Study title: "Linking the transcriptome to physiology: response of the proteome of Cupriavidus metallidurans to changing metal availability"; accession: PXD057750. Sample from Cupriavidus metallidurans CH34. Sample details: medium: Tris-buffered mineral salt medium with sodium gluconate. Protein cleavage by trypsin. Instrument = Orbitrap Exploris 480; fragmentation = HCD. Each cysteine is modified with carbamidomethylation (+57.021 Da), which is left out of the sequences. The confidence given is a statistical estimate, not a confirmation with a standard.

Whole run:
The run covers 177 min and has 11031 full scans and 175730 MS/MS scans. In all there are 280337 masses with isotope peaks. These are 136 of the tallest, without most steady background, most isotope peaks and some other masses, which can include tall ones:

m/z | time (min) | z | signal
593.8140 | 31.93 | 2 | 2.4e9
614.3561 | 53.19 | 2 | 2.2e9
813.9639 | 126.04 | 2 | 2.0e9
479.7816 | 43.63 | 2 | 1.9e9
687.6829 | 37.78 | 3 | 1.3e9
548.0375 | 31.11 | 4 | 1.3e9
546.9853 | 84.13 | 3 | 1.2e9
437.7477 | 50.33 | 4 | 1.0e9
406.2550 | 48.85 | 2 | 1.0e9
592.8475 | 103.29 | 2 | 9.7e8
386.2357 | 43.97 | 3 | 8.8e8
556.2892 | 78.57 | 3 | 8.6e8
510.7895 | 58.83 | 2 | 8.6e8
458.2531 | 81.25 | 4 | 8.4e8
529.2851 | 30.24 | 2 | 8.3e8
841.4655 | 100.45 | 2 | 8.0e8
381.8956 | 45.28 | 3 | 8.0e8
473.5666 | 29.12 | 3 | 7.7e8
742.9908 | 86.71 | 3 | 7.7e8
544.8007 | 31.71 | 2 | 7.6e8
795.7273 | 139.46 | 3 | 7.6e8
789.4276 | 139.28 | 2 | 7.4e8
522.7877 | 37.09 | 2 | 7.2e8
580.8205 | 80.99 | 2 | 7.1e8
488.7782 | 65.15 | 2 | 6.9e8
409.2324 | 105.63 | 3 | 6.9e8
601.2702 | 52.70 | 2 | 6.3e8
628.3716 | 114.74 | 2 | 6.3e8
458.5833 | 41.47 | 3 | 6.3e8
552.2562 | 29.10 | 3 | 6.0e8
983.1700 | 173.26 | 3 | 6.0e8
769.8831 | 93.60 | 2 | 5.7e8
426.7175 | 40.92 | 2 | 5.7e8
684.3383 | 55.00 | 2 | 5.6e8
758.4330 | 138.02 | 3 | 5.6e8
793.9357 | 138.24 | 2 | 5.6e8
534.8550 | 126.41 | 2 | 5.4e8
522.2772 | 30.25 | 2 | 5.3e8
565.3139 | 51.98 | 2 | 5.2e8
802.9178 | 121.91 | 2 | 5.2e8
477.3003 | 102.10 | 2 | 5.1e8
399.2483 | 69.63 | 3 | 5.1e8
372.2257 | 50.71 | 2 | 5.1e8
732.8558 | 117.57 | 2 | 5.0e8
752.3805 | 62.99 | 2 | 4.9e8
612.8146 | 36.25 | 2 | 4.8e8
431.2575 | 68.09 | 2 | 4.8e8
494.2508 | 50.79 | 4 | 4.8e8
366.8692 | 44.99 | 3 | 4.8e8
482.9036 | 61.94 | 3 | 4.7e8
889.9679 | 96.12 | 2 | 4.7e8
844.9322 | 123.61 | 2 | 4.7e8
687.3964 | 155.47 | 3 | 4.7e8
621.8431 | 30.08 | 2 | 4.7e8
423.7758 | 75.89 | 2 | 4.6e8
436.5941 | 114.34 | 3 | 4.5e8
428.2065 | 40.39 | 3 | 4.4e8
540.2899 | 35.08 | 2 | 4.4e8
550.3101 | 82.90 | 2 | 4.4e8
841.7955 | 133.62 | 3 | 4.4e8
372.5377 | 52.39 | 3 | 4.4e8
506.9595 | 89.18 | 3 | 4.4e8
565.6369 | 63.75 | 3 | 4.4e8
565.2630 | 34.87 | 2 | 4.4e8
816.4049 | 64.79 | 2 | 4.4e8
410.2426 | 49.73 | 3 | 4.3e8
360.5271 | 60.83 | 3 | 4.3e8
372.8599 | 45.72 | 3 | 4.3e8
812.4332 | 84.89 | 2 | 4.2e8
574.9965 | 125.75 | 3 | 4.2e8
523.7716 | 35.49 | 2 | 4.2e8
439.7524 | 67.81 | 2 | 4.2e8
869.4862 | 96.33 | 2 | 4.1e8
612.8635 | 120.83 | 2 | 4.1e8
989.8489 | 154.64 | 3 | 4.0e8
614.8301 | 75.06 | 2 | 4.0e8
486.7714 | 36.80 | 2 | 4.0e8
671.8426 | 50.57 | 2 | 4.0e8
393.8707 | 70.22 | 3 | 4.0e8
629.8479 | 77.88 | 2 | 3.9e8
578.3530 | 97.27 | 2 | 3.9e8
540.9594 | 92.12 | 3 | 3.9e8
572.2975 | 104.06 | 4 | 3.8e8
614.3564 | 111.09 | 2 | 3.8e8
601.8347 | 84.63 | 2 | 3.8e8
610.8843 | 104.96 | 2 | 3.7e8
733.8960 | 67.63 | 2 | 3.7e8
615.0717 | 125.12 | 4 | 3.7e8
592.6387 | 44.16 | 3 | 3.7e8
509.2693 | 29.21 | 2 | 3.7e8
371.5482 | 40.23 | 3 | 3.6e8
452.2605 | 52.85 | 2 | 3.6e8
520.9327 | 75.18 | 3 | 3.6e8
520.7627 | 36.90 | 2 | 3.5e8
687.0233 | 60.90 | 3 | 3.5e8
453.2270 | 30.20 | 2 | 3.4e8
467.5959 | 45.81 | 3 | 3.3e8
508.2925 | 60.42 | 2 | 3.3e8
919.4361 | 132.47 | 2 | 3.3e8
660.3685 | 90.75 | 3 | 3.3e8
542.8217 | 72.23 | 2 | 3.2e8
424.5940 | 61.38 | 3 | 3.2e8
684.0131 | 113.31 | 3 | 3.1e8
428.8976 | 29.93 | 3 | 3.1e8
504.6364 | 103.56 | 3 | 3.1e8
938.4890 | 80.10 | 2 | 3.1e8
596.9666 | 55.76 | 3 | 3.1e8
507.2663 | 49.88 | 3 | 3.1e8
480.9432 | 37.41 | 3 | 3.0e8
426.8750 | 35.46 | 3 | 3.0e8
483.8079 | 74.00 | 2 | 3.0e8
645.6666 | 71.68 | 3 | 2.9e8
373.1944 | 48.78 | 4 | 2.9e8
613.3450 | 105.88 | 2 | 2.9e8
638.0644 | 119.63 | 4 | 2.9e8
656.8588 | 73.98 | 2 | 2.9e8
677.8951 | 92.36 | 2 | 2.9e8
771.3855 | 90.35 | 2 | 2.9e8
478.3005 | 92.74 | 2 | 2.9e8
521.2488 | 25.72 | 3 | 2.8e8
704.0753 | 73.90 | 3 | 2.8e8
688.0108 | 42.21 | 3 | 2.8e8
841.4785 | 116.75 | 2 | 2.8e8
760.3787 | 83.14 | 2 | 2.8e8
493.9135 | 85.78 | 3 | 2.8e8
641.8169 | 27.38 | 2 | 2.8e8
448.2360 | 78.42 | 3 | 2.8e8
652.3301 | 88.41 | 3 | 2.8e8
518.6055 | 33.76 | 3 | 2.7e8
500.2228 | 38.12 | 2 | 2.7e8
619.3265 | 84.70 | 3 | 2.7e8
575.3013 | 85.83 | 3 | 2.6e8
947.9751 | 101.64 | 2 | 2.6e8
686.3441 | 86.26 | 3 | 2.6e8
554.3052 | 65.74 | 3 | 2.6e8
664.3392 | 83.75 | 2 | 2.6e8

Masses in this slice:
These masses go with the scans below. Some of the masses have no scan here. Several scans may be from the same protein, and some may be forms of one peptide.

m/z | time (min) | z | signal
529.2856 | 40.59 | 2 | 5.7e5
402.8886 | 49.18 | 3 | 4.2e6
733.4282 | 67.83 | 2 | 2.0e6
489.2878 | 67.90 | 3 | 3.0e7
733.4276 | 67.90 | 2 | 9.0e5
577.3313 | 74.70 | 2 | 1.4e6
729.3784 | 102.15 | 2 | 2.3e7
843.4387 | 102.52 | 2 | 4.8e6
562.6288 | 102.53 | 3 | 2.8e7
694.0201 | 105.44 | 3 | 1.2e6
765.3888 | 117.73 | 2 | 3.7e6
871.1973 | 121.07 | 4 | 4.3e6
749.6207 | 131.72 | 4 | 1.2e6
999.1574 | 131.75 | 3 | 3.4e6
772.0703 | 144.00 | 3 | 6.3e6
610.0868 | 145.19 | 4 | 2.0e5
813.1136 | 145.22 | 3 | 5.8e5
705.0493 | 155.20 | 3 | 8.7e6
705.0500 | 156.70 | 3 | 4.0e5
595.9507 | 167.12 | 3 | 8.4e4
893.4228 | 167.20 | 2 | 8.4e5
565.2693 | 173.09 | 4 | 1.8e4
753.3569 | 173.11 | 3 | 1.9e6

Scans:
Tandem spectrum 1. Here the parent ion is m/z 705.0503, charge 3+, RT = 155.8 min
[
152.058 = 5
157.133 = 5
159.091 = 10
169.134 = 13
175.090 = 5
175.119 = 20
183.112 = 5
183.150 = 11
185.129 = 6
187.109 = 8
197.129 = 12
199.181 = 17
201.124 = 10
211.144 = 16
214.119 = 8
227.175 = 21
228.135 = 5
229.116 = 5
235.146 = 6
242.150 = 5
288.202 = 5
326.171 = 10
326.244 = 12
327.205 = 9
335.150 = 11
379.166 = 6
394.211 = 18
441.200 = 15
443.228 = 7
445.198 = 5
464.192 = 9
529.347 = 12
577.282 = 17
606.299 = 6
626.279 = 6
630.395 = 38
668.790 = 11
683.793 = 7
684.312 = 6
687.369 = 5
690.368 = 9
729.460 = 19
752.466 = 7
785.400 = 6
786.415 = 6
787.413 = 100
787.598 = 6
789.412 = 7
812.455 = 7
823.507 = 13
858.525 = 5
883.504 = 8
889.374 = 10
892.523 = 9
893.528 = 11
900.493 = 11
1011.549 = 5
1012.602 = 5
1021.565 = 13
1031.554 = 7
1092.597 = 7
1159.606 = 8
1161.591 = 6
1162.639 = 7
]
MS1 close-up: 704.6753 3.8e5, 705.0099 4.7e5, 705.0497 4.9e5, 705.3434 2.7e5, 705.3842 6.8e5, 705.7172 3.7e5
Matched peaks: y1 at 175.119; internal-LP-CO at 183.150; a2 at 199.181; internal-LP at 211.144; b2 at 227.175; internal-LGA at 242.150; b3 at 326.244; y2 at 335.150; y6++ at 394.211; y3 at 464.192; y4 at 577.282; y5 at 690.368; b9 at 752.466; y6 at 787.413; b10 at 823.507; y7 at 900.493; y8 at 1031.554; y10 at 1159.606
Assignment: ILVLGAGGAAMGAMLPLIECR [0.99]

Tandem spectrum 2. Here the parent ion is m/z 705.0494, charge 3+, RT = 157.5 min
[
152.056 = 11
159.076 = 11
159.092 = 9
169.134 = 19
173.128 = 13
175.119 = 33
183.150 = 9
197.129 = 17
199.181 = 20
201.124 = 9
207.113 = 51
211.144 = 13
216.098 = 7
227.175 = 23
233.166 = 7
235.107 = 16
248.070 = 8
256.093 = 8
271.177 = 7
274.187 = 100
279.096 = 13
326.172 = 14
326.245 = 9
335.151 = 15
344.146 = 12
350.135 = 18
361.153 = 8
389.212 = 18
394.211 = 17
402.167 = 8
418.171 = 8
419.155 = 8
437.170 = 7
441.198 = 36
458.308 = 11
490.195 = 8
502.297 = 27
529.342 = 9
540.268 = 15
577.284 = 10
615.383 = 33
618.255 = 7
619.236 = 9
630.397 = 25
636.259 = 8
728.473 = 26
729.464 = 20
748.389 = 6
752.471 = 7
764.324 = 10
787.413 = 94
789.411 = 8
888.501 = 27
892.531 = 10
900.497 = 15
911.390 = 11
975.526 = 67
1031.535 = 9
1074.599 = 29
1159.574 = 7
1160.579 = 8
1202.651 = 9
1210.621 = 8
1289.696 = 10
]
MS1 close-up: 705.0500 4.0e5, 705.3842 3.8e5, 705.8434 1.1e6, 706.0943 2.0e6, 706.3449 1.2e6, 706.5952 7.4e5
The same precursor as scan 1, but 2 min later. Shared peaks include scan 1's b9, y1, y2, y4, y6, y6++, y7 and y8.
Matched peaks: y1 at 175.119; a2 at 199.181; b2 at 227.175; b3 at 326.245; y2 at 335.151; y6++ at 394.211; y4 at 577.284; b9 at 752.471; y6 at 787.413; y7 at 900.497; y8 at 1031.535
Assignment: ILVLGAGGAAMGAMLPLIECR [0.99]

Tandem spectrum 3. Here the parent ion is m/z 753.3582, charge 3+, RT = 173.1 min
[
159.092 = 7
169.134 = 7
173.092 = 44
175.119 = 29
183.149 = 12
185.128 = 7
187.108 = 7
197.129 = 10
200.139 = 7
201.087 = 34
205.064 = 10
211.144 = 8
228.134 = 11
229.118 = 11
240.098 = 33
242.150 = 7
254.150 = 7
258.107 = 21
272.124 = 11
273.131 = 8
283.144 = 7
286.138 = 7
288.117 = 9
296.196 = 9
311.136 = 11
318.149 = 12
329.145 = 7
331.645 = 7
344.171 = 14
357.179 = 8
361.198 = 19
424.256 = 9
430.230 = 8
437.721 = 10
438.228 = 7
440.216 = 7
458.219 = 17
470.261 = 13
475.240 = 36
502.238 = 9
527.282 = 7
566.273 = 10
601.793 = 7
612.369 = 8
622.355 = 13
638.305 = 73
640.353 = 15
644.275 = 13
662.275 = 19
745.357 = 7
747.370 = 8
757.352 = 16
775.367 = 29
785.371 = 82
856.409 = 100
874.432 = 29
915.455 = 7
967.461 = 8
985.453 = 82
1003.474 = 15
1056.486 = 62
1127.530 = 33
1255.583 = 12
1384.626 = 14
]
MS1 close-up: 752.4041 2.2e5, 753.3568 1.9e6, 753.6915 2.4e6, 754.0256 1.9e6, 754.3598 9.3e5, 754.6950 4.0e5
Matched peaks: immonium W at 159.092; b2 at 173.092; y1 at 175.119; internal-AE at 201.087; internal-GM(ox) at 205.064; internal-GLG at 228.134; internal-VE at 229.118; internal-EQ-H2O at 240.098; internal-EQ at 258.107; internal-AAE at 272.124; internal-DGL at 286.138; b3 at 288.117; internal-EQA-H2O at 311.136; internal-LGM(ox) at 318.149; internal-EQA at 329.145; y2-NH3 at 344.171; internal-VEQ at 357.179; y2 at 361.198; a5 at 430.230; b5-H2O at 440.216; b5 at 458.219; internal-LVEQ at 470.261; y3 at 475.240; y4 at 638.305; b7-H2O at 644.275; b7 at 662.275; a8 at 747.370; b8-H2O at 757.352; b8 at 775.367; y5 at 785.371; y6 at 856.409; b9 at 874.432; y7 at 985.453; b10 at 1003.474; y8 at 1056.486; y9 at 1127.530; y10 at 1255.583; y11 at 1384.626
Assignment: TADGLGM(ox)LVEQAAEAFYNWR [0.99]

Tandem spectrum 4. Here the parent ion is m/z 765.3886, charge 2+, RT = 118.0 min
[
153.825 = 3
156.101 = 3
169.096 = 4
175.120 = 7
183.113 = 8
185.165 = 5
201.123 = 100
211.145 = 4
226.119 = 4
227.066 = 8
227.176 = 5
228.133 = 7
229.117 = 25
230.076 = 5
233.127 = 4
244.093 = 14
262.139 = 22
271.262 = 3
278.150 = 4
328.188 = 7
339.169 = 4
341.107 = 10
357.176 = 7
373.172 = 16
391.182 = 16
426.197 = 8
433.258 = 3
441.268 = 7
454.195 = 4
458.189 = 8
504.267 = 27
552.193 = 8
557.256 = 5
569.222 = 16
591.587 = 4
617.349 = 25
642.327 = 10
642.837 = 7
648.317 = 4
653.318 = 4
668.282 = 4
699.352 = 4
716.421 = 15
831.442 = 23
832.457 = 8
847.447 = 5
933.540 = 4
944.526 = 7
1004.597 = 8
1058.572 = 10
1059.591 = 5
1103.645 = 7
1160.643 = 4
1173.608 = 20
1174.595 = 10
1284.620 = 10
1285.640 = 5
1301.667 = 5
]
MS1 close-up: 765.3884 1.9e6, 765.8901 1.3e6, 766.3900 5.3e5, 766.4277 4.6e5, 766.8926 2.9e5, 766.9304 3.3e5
Matched peaks: a2 at 201.123; internal-LL at 227.176; internal-NL at 228.133; b2 at 229.117; internal-DN at 230.076; internal-QD at 244.093; y2 at 262.139; internal-LDV at 328.188; b3-H2O at 339.169; b3 at 357.176; y3-H2O at 373.172; y3 at 391.182; internal-LDVL at 441.268; b4-H2O at 454.195; internal-DNLD at 458.189; y4 at 504.267; b5-NH3 at 569.222; y5 at 617.349; y11-H2O++ at 642.327; y12-NH3++ at 699.352; y6 at 716.421; y7 at 831.442; y8 at 944.526; y9 at 1058.572; y10 at 1173.608; y11-NH3 at 1284.620; y11 at 1301.667
Assignment: DIQDNLDVLLEDK [0.99]

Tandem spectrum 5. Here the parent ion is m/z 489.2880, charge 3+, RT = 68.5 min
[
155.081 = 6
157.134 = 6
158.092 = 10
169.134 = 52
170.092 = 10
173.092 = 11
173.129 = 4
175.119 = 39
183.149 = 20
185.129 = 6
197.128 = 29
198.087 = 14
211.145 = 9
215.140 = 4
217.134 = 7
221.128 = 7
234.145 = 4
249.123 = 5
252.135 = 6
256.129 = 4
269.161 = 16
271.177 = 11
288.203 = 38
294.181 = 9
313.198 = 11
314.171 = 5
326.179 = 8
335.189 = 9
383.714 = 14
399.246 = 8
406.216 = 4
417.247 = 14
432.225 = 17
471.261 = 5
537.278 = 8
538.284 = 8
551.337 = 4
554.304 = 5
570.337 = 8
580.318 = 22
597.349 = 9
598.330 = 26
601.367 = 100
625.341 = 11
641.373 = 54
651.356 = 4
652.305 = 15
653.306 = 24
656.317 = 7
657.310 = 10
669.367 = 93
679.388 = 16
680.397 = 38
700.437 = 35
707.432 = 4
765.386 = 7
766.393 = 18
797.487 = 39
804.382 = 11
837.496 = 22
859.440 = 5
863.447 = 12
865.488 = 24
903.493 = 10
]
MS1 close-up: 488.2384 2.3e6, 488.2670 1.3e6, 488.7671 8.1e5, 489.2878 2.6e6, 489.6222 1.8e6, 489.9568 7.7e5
Matched peaks: internal-TA-H2O at 155.081; internal-LA-CO at 157.134; y1-NH3 at 158.092; internal-PV-CO at 169.134; internal-TA at 173.092; y1 at 175.119; internal-LA at 185.129; internal-PV at 197.128; y2-NH3 at 271.177; y2 at 288.203; b3 at 313.198; internal-LAE at 314.171; b7-H2O++ at 326.179; b7++ at 335.189; b8++ at 383.714; y7++ at 399.246; y3 at 417.247; y4-NH3 at 471.261; a6 at 570.337; b6-H2O at 580.318; b6 at 598.330; y5 at 601.367; a7 at 641.373; b7-H2O at 651.356; b7 at 669.367; y6 at 700.437; y7 at 797.487; a9 at 837.496; b9 at 865.488
Assignment: GVRPSTAPVLAELR [0.99]

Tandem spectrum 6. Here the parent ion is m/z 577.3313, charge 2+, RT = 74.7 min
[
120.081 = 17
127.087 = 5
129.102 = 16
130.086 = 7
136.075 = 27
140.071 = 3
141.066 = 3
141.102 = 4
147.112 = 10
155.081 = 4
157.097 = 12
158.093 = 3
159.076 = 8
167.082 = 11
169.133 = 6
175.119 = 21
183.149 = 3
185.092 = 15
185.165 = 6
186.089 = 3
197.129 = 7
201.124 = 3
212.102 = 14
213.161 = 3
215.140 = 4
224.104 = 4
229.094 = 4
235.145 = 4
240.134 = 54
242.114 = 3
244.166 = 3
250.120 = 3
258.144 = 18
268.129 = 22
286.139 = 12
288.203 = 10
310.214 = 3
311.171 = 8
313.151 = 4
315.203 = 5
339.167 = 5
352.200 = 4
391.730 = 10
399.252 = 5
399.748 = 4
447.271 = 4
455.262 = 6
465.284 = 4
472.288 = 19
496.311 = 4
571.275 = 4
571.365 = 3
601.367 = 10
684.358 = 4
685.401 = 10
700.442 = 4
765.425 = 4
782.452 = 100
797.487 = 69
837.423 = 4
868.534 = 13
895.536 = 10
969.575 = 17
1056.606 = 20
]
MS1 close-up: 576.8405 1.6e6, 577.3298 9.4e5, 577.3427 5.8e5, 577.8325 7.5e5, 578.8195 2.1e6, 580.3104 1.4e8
Compared with scan 5, the neutral mass is about 312.19 Da lighter. Shared peaks include that scan's y1, y2, y5, y6, y7 and y7++. Moved by the same mass: that scan's b6 to 286.139 (b3 here).
Matched peaks: a2 at 157.097; y1-NH3 at 158.093; b2-H2O at 167.082; y1 at 175.119; b2 at 185.092; a3 at 258.144; b3-H2O at 268.129; b3 at 286.139; y2 at 288.203; internal-PVL at 310.214; b4-H2O at 339.167; y7++ at 399.252; y5 at 601.367; y6 at 700.442; y7 at 797.487; y8 at 868.534; y9 at 969.575; y10 at 1056.606
Assignment: PSTAPVLAELR [0.99]

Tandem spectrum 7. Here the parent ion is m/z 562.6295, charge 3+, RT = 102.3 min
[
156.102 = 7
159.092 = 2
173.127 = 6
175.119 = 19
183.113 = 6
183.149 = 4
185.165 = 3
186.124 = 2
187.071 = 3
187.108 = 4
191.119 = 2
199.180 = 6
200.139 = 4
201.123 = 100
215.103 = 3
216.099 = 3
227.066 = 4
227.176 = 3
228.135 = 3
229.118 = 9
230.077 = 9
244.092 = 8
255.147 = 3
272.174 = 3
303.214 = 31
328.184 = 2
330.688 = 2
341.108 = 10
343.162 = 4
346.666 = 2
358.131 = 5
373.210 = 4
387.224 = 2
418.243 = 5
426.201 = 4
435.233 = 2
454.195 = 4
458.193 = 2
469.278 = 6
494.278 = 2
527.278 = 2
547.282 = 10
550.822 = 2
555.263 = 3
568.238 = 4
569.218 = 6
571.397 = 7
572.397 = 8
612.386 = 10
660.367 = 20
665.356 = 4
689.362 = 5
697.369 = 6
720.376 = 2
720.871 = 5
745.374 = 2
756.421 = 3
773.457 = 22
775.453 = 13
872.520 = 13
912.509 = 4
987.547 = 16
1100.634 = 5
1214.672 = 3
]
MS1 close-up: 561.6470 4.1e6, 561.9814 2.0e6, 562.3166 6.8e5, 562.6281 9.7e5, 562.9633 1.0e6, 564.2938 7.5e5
Against scan 4, this peptide measures about 156.10 Da heavier. Recurring here: scan 4's b2. Shifted by that mass: that scan's y2 to 418.243 (y3 here), y3 to 547.282 (y4 here), y4 to 660.367 (y5 here), y5 to 773.457 (y6 here), y6 to 872.520 (y7 here).
Matched peaks: y1 at 175.119; internal-DV-CO at 187.108; internal-LL-CO at 199.180; internal-NL-CO at 200.139; a2 at 201.123; internal-DV at 215.103; internal-QD-CO at 216.099; internal-LL at 227.176; internal-NL at 228.135; b2 at 229.118; internal-DN at 230.077; internal-QD at 244.092; y2 at 303.214; internal-LDV at 328.184; y5++ at 330.688; internal-DNL at 343.162; y6++ at 387.224; y3 at 418.243; b4-H2O at 454.195; y8++ at 494.278; y4 at 547.282; y9++ at 550.822; b5-H2O at 568.238; b5-NH3 at 569.218; y5 at 660.367; y11++ at 665.356; y12-H2O++ at 720.376; y12-NH3++ at 720.871; y6-NH3 at 756.421; y6 at 773.457; y7 at 872.520; y8 at 987.547; y9 at 1100.634; y10 at 1214.672
Assignment: DIQDNLDVLLEDKR [0.99]

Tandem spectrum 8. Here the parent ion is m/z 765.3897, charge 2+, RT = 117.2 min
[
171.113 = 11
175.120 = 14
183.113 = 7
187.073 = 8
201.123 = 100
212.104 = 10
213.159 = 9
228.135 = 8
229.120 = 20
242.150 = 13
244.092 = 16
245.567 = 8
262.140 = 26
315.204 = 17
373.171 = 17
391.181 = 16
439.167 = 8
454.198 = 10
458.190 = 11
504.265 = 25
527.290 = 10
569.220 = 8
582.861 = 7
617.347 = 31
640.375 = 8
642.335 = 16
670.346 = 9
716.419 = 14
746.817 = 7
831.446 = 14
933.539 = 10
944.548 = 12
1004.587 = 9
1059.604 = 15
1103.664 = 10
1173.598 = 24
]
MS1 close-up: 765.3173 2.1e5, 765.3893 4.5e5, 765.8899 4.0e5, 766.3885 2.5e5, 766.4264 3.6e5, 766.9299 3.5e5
Same precursor as scan 4. The peaks in common include scan 4's b2, y2, y3, y4, y5, y6, y7 and y10.
Matched peaks: a2 at 201.123; internal-VL at 213.159; internal-NL at 228.135; b2 at 229.120; internal-IQ at 242.150; internal-QD at 244.092; y2 at 262.140; y3-H2O at 373.171; y3 at 391.181; b4-H2O at 454.198; internal-DNLD at 458.190; y4 at 504.265; b5-NH3 at 569.220; y5 at 617.347; y11-H2O++ at 642.335; y6 at 716.419; y7 at 831.446; y10 at 1173.598
Assignment: DIQDNLDVLLEDK [0.99]

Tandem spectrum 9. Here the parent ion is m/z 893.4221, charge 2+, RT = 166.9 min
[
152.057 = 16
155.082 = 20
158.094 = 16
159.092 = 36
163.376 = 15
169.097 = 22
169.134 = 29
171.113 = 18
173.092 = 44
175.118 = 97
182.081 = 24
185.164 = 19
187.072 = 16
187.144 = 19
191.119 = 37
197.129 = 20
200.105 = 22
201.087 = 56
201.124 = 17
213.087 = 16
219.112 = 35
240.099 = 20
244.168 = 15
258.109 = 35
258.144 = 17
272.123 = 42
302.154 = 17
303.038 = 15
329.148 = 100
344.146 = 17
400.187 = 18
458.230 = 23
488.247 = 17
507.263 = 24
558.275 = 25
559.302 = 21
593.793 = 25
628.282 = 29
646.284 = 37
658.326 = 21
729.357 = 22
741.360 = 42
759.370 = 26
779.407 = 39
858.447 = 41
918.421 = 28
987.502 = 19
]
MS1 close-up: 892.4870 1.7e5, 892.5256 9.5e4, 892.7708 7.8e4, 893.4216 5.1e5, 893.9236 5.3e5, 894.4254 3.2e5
Matched peaks: b2-H2O at 155.082; b2 at 173.092; y1 at 182.081; internal-AAE at 272.123; internal-LGM at 302.154; y2 at 329.148; y3 at 400.187; b5 at 458.230; b7-H2O at 628.282; b7 at 646.284; b8-H2O at 741.360; b8 at 759.370; b9 at 858.447
Assignment: TADGLGMLVEQAAEAFY [0.99]

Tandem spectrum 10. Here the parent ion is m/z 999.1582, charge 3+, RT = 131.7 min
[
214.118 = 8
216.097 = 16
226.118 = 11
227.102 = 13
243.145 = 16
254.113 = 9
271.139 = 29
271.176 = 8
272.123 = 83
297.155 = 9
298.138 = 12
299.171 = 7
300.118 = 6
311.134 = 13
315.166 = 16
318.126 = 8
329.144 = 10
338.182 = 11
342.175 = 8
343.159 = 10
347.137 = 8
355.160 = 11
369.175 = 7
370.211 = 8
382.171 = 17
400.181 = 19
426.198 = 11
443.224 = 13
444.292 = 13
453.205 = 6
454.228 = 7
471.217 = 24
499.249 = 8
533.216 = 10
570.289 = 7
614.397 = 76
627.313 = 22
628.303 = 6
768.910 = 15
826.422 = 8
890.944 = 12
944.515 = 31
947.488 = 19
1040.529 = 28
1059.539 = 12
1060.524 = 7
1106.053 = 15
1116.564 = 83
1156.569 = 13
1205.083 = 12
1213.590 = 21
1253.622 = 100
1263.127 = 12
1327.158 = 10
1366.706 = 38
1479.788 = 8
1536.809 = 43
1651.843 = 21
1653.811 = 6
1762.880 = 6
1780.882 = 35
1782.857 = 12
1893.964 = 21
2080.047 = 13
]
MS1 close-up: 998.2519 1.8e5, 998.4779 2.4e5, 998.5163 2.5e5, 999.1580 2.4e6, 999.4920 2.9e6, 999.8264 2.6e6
Matched peaks: internal-VN at 214.118; internal-NT at 216.097; b3-H2O at 254.113; internal-AAGA at 271.139; b3 at 272.123; internal-AGAV at 299.171; a4 at 315.166; internal-MW at 318.126; internal-EAAG at 329.144; internal-GAVN at 342.175; b4 at 343.159; internal-NTM at 347.137; b5-H2O at 382.171; b5 at 400.181; a6 at 443.224; y4 at 444.292; b6-H2O at 453.205; b6 at 471.217; internal-NTMW at 533.216; b7 at 570.289; y6 at 614.397; y12++ at 627.313; y15++ at 768.910; y16++ at 826.422; y17++ at 890.944; y9 at 944.515; y18++ at 947.488; y19++ at 1040.529; y10 at 1059.539; y20++ at 1106.053; y11 at 1116.564; y21++ at 1156.569; y22-NH3++ at 1205.083; y22++ at 1213.590; y12 at 1253.622; y23++ at 1263.127; y25++ at 1327.158; y13 at 1366.706; y14 at 1479.788; y15 at 1536.809; y16 at 1651.843; y17-H2O at 1762.880; y17 at 1780.882; y18 at 1893.964; y19 at 2080.047
Assignment: AEAAGAVNTMWIEDGLIHGDNTDGIGLVR [0.99]

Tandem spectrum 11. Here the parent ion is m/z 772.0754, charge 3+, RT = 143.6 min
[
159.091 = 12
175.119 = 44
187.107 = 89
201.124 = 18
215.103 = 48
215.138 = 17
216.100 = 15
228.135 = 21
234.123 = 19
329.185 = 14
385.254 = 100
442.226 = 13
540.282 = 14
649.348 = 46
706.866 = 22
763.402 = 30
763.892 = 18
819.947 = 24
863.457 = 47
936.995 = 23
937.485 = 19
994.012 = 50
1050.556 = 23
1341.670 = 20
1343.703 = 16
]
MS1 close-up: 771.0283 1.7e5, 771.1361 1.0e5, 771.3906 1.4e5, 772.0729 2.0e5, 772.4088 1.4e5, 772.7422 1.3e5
Matched peaks: y1 at 175.119; a2 at 187.107; internal-SI at 201.124; b2 at 215.103; internal-IN at 228.135; y3 at 385.254; b4 at 442.226; y11++ at 649.348; y12++ at 706.866; y13++ at 763.402; y14++ at 819.947; y15++ at 863.457; y16++ at 936.995; y17++ at 994.012; y18++ at 1050.556
Assignment: DVINFSILDNLEVGERDPLR [0.99]

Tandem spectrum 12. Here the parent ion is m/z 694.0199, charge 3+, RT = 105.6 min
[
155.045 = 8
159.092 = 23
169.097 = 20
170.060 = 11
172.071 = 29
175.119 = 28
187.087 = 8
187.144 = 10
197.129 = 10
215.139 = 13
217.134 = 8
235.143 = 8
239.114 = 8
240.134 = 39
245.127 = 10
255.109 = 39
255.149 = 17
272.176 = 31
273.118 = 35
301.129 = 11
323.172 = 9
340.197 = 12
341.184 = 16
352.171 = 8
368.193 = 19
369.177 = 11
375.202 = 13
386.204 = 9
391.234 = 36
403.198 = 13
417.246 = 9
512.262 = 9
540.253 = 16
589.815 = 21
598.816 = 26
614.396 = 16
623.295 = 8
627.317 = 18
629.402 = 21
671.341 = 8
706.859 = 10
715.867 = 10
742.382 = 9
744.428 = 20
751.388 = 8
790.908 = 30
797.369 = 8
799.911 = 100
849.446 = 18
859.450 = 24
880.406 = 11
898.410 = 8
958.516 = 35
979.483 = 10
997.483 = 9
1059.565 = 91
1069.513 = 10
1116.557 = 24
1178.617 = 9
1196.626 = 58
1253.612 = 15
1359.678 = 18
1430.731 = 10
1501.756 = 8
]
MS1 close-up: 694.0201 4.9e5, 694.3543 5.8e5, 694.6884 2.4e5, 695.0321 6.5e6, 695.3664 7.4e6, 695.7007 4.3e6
Relative to scan 10, the neutral mass is about 915.41 Da lighter. Shared peaks include scan 10's y6, y11, y12 and y12++.
Matched peaks: immonium W at 159.092; y1 at 175.119; a2 at 272.176; y6 at 614.396; y12++ at 627.317; y11 at 1116.557; y12 at 1253.612
Assignment: WIEDGLIHGDNTDGIGLVR [0.60]; or none of these [0.40]

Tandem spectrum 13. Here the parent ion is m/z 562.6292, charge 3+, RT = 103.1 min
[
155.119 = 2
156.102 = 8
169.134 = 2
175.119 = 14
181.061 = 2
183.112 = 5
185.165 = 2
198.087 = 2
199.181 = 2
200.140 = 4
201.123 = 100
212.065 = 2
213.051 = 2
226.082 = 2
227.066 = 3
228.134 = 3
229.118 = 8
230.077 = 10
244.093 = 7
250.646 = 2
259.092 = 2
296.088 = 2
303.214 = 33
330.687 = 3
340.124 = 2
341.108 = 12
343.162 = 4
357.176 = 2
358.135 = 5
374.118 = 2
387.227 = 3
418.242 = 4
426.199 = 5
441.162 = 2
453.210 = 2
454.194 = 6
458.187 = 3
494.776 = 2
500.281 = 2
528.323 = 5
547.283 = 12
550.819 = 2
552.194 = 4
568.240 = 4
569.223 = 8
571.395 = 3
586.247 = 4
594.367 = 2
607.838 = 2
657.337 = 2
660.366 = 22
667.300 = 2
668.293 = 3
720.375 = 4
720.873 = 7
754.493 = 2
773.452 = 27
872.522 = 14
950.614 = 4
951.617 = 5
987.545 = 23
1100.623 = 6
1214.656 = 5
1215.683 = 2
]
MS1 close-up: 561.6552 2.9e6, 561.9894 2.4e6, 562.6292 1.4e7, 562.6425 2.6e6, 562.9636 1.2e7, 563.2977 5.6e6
The same precursor as scan 7. The peaks in common include scan 7's y5, y5++, y6, y6++, y7, y8, y9 and y9++.
Matched peaks: y1 at 175.119; internal-NL-CO at 200.140; a2 at 201.123; internal-NL at 228.134; b2 at 229.118; internal-DN at 230.077; internal-QD at 244.093; y2 at 303.214; y5++ at 330.687; internal-DNL at 343.162; b3 at 357.176; internal-QDN at 358.135; y6++ at 387.227; y3 at 418.242; b4-H2O at 454.194; internal-DNLD at 458.187; y4 at 547.283; y9++ at 550.819; b5-H2O at 568.240; b5-NH3 at 569.223; b5 at 586.247; y10++ at 607.838; y5 at 660.366; y12-H2O++ at 720.375; y12-NH3++ at 720.873; y6 at 773.452; y7 at 872.522; y8 at 987.545; y9 at 1100.623
Assignment: DIQDNLDVLLEDKR [0.99]

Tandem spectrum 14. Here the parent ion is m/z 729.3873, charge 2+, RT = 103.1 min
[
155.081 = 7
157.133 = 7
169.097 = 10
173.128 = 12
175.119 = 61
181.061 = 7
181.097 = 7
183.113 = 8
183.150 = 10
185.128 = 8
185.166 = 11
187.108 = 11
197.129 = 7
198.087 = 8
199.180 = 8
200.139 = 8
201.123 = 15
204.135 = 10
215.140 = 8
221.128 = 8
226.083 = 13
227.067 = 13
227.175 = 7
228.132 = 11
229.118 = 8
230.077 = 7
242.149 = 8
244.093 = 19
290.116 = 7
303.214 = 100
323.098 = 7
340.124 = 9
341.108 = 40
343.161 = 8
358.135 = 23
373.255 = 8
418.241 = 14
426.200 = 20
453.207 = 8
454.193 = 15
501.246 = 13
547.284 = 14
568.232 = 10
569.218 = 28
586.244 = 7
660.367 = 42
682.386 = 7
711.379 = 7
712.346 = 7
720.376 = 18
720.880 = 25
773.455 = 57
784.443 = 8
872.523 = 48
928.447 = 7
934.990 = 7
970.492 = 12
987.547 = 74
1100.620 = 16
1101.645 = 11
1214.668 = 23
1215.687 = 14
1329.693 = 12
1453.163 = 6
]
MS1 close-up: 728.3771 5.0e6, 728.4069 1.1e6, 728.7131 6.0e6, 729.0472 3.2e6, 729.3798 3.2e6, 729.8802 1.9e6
Compared with scan 13, the neutral mass is about 228.11 Da lighter. Recurring here: scan 13's y2, y3, y4, y5, y6, y7, y8 and y9. Moved by the same mass: scan 13's b5 to 358.135 (b3 here).
Matched peaks: y1 at 175.119; internal-LL-CO at 199.180; internal-NL-CO at 200.139; internal-LD-CO at 201.123; b2-H2O at 226.083; b2-NH3 at 227.067; internal-LL at 227.175; internal-NL at 228.132; internal-LD at 229.118; internal-DN at 230.077; b2 at 244.093; y2 at 303.214; b3-H2O at 340.124; b3-NH3 at 341.108; internal-DNL at 343.161; b3 at 358.135; y3 at 418.241; b4-H2O at 453.207; b4-NH3 at 454.193; y4 at 547.284; b5-H2O at 568.232; b5-NH3 at 569.218; b5 at 586.244; y5 at 660.367; precursor-H2O++ at 720.376; precursor-H2O++ M+1 at 720.880; y6 at 773.455; y7 at 872.523; y8 at 987.547; y9 at 1100.620; y10 at 1214.668; y11 at 1329.693
Assignment: QDNLDVLLEDKR [0.90]

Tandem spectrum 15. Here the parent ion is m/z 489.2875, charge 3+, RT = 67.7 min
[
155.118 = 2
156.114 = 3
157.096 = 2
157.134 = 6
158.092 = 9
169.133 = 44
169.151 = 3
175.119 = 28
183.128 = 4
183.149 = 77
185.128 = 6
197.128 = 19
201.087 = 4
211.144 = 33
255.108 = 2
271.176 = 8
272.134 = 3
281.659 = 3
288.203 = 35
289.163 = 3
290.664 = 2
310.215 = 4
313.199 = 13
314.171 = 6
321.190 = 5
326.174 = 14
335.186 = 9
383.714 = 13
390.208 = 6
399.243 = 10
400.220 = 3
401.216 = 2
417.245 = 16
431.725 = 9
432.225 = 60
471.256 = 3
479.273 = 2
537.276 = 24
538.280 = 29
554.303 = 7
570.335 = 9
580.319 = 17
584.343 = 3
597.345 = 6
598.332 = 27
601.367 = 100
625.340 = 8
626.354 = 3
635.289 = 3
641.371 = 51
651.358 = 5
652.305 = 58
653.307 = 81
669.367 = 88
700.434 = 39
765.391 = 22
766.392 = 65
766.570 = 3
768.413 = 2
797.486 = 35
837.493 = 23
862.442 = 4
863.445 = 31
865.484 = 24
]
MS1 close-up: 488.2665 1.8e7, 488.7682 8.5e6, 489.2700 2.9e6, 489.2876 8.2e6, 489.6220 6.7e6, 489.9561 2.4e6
Same precursor as scan 5. The peaks in common include scan 5's b9, y1, y2, y3, y5, y6, y7 and y7++.
Matched peaks: b2 at 157.096; y1-NH3 at 158.092; y1 at 175.119; y2-NH3 at 271.176; y2 at 288.203; b6-H2O++ at 290.664; internal-PVL at 310.215; b3 at 313.199; internal-LAE at 314.171; b7++ at 335.186; b8++ at 383.714; y7++ at 399.243; y3-NH3 at 400.220; y3 at 417.245; y4-NH3 at 471.256; b5-H2O at 479.273; a6 at 570.335; b6-H2O at 580.319; y5-NH3 at 584.343; b6 at 598.332; y5 at 601.367; a7 at 641.371; b7-H2O at 651.358; b7 at 669.367; y6 at 700.434; y7 at 797.486; a9 at 837.493; b9 at 865.484
Assignment: GVRPSTAPVLAELR [0.99]
Further peaks fit a co-eluting peptide: LPIDFTNR, 2+, precursor 488.27. Ions: b2 at 211.144; y2 at 289.163; y3 at 390.208; y4 at 537.276; y5 at 652.305; y6 at 765.391; y7 at 862.442

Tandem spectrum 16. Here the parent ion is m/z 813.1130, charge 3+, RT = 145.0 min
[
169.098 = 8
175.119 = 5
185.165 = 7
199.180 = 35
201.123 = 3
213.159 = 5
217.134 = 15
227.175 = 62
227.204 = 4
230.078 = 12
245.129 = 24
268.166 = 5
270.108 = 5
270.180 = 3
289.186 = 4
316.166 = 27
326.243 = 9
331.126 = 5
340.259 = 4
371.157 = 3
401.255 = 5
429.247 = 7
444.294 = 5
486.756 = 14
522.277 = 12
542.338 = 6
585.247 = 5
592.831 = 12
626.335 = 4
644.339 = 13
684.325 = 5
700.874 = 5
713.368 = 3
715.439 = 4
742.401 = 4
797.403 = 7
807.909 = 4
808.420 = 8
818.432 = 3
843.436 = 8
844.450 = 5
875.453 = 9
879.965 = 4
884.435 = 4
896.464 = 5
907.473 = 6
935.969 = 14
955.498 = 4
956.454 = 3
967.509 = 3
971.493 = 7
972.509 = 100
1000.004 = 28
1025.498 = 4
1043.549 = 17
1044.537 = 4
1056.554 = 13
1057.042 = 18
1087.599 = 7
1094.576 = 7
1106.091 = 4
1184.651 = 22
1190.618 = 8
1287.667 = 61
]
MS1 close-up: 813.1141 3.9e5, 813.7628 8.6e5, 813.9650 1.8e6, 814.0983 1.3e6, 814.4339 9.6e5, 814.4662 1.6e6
Compared with scan 1, this peptide measures about 324.19 Da heavier. The peaks in common include scan 1's b2, b3 and y1.
Matched peaks: y1 at 175.119; a2 at 199.180; b2 at 227.175; internal-VLG at 270.180; internal-AML at 316.166; b3 at 326.243; y13++ at 742.401; y14++ at 807.909; y15++ at 843.436; y7-NH3 at 884.435; y17++ at 907.473; y18++ at 935.969; y19++ at 971.493; y20++ at 1000.004; y21++ at 1056.554; b22-H2O++ at 1087.599; y9-NH3 at 1094.576; y22++ at 1106.091
Assignment: ILVLGAGGAAMGAMLPLIECRPAR [0.90]
Further peaks fit a co-eluting peptide: LIIPFAPGGTTDIVGR, 2+, precursor 813.96. Ions: b3 at 340.259; y4 at 444.294; y8 at 818.432; y9 at 875.453; y10 at 972.509; y11 at 1043.549; y12 at 1190.618; y13 at 1287.667

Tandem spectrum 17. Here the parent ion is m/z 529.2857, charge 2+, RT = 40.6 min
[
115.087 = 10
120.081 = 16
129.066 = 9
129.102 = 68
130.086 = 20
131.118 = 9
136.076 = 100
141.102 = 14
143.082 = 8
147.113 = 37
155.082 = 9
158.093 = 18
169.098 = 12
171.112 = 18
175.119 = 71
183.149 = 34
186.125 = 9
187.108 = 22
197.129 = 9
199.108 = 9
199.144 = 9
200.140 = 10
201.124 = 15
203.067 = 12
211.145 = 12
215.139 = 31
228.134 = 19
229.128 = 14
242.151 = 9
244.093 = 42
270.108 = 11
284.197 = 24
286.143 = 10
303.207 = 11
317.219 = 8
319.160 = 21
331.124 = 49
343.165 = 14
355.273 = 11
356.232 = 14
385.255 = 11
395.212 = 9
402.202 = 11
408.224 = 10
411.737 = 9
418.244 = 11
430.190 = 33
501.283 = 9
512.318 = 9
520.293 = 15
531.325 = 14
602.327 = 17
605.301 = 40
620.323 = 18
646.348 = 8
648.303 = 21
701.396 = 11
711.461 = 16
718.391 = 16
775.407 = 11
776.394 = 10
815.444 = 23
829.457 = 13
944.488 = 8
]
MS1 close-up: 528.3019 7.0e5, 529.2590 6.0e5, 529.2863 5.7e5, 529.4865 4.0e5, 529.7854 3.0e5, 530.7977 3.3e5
Matched peaks: y1-NH3 at 158.093; y1 at 175.119; a2 at 201.124; b3 at 286.143; y6 at 602.327; y7 at 701.396; y9 at 829.457; y10 at 944.488
Assignment: LDGAVIAEGGR [0.80]; or EIPITSQNR [0.10]
The evidence is split between these peptides.

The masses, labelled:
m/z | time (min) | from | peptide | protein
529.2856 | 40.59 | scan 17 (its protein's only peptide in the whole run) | LDGAVIAEGGR (uncertain) | gspH, if the peptide is right (rests on one peptide)
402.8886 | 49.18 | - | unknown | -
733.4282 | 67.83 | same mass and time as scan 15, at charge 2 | GVRPSTAPVLAELR | aroE
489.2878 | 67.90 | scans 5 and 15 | GVRPSTAPVLAELR | aroE
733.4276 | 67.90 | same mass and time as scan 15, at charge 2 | GVRPSTAPVLAELR | aroE
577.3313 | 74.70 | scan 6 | PSTAPVLAELR | aroE
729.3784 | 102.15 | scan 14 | QDNLDVLLEDKR | aroE
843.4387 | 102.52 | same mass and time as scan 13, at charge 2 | DIQDNLDVLLEDKR | aroE
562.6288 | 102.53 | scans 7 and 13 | DIQDNLDVLLEDKR | aroE
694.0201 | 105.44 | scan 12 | WIEDGLIHGDNTDGIGLVR (uncertain) | aroE, if the peptide is right
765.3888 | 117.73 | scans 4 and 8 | DIQDNLDVLLEDK | aroE
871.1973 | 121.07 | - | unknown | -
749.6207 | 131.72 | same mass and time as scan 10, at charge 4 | AEAAGAVNTMWIEDGLIHGDNTDGIGLVR | aroE
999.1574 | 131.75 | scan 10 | AEAAGAVNTMWIEDGLIHGDNTDGIGLVR | aroE
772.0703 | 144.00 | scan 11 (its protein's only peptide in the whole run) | DVINFSILDNLEVGERDPLR | maiA (rests on one peptide)
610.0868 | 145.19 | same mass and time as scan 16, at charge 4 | ILVLGAGGAAMGAMLPLIECRPAR | aroE
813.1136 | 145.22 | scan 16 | ILVLGAGGAAMGAMLPLIECRPAR | aroE
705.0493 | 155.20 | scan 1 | ILVLGAGGAAMGAMLPLIECR | aroE
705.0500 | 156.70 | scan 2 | ILVLGAGGAAMGAMLPLIECR | aroE
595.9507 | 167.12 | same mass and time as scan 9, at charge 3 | TADGLGMLVEQAAEAFY | aroE
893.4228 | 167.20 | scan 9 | TADGLGMLVEQAAEAFY | aroE
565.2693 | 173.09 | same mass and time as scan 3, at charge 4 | TADGLGM(ox)LVEQAAEAFYNWR | aroE
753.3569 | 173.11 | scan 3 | TADGLGM(ox)LVEQAAEAFYNWR | aroE

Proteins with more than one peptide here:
- Scans 1, 2, 3, 4, 5, 6, 7, 8, 9, 10, 13, 14, 15 and 16: 10 peptides of Shikimate dehydrogenase (NADP(+)) (aroE, Q1LIV0). These scans cover residues 96-162 and 260-293 of its 302 residues. Scan 12 may belong here too.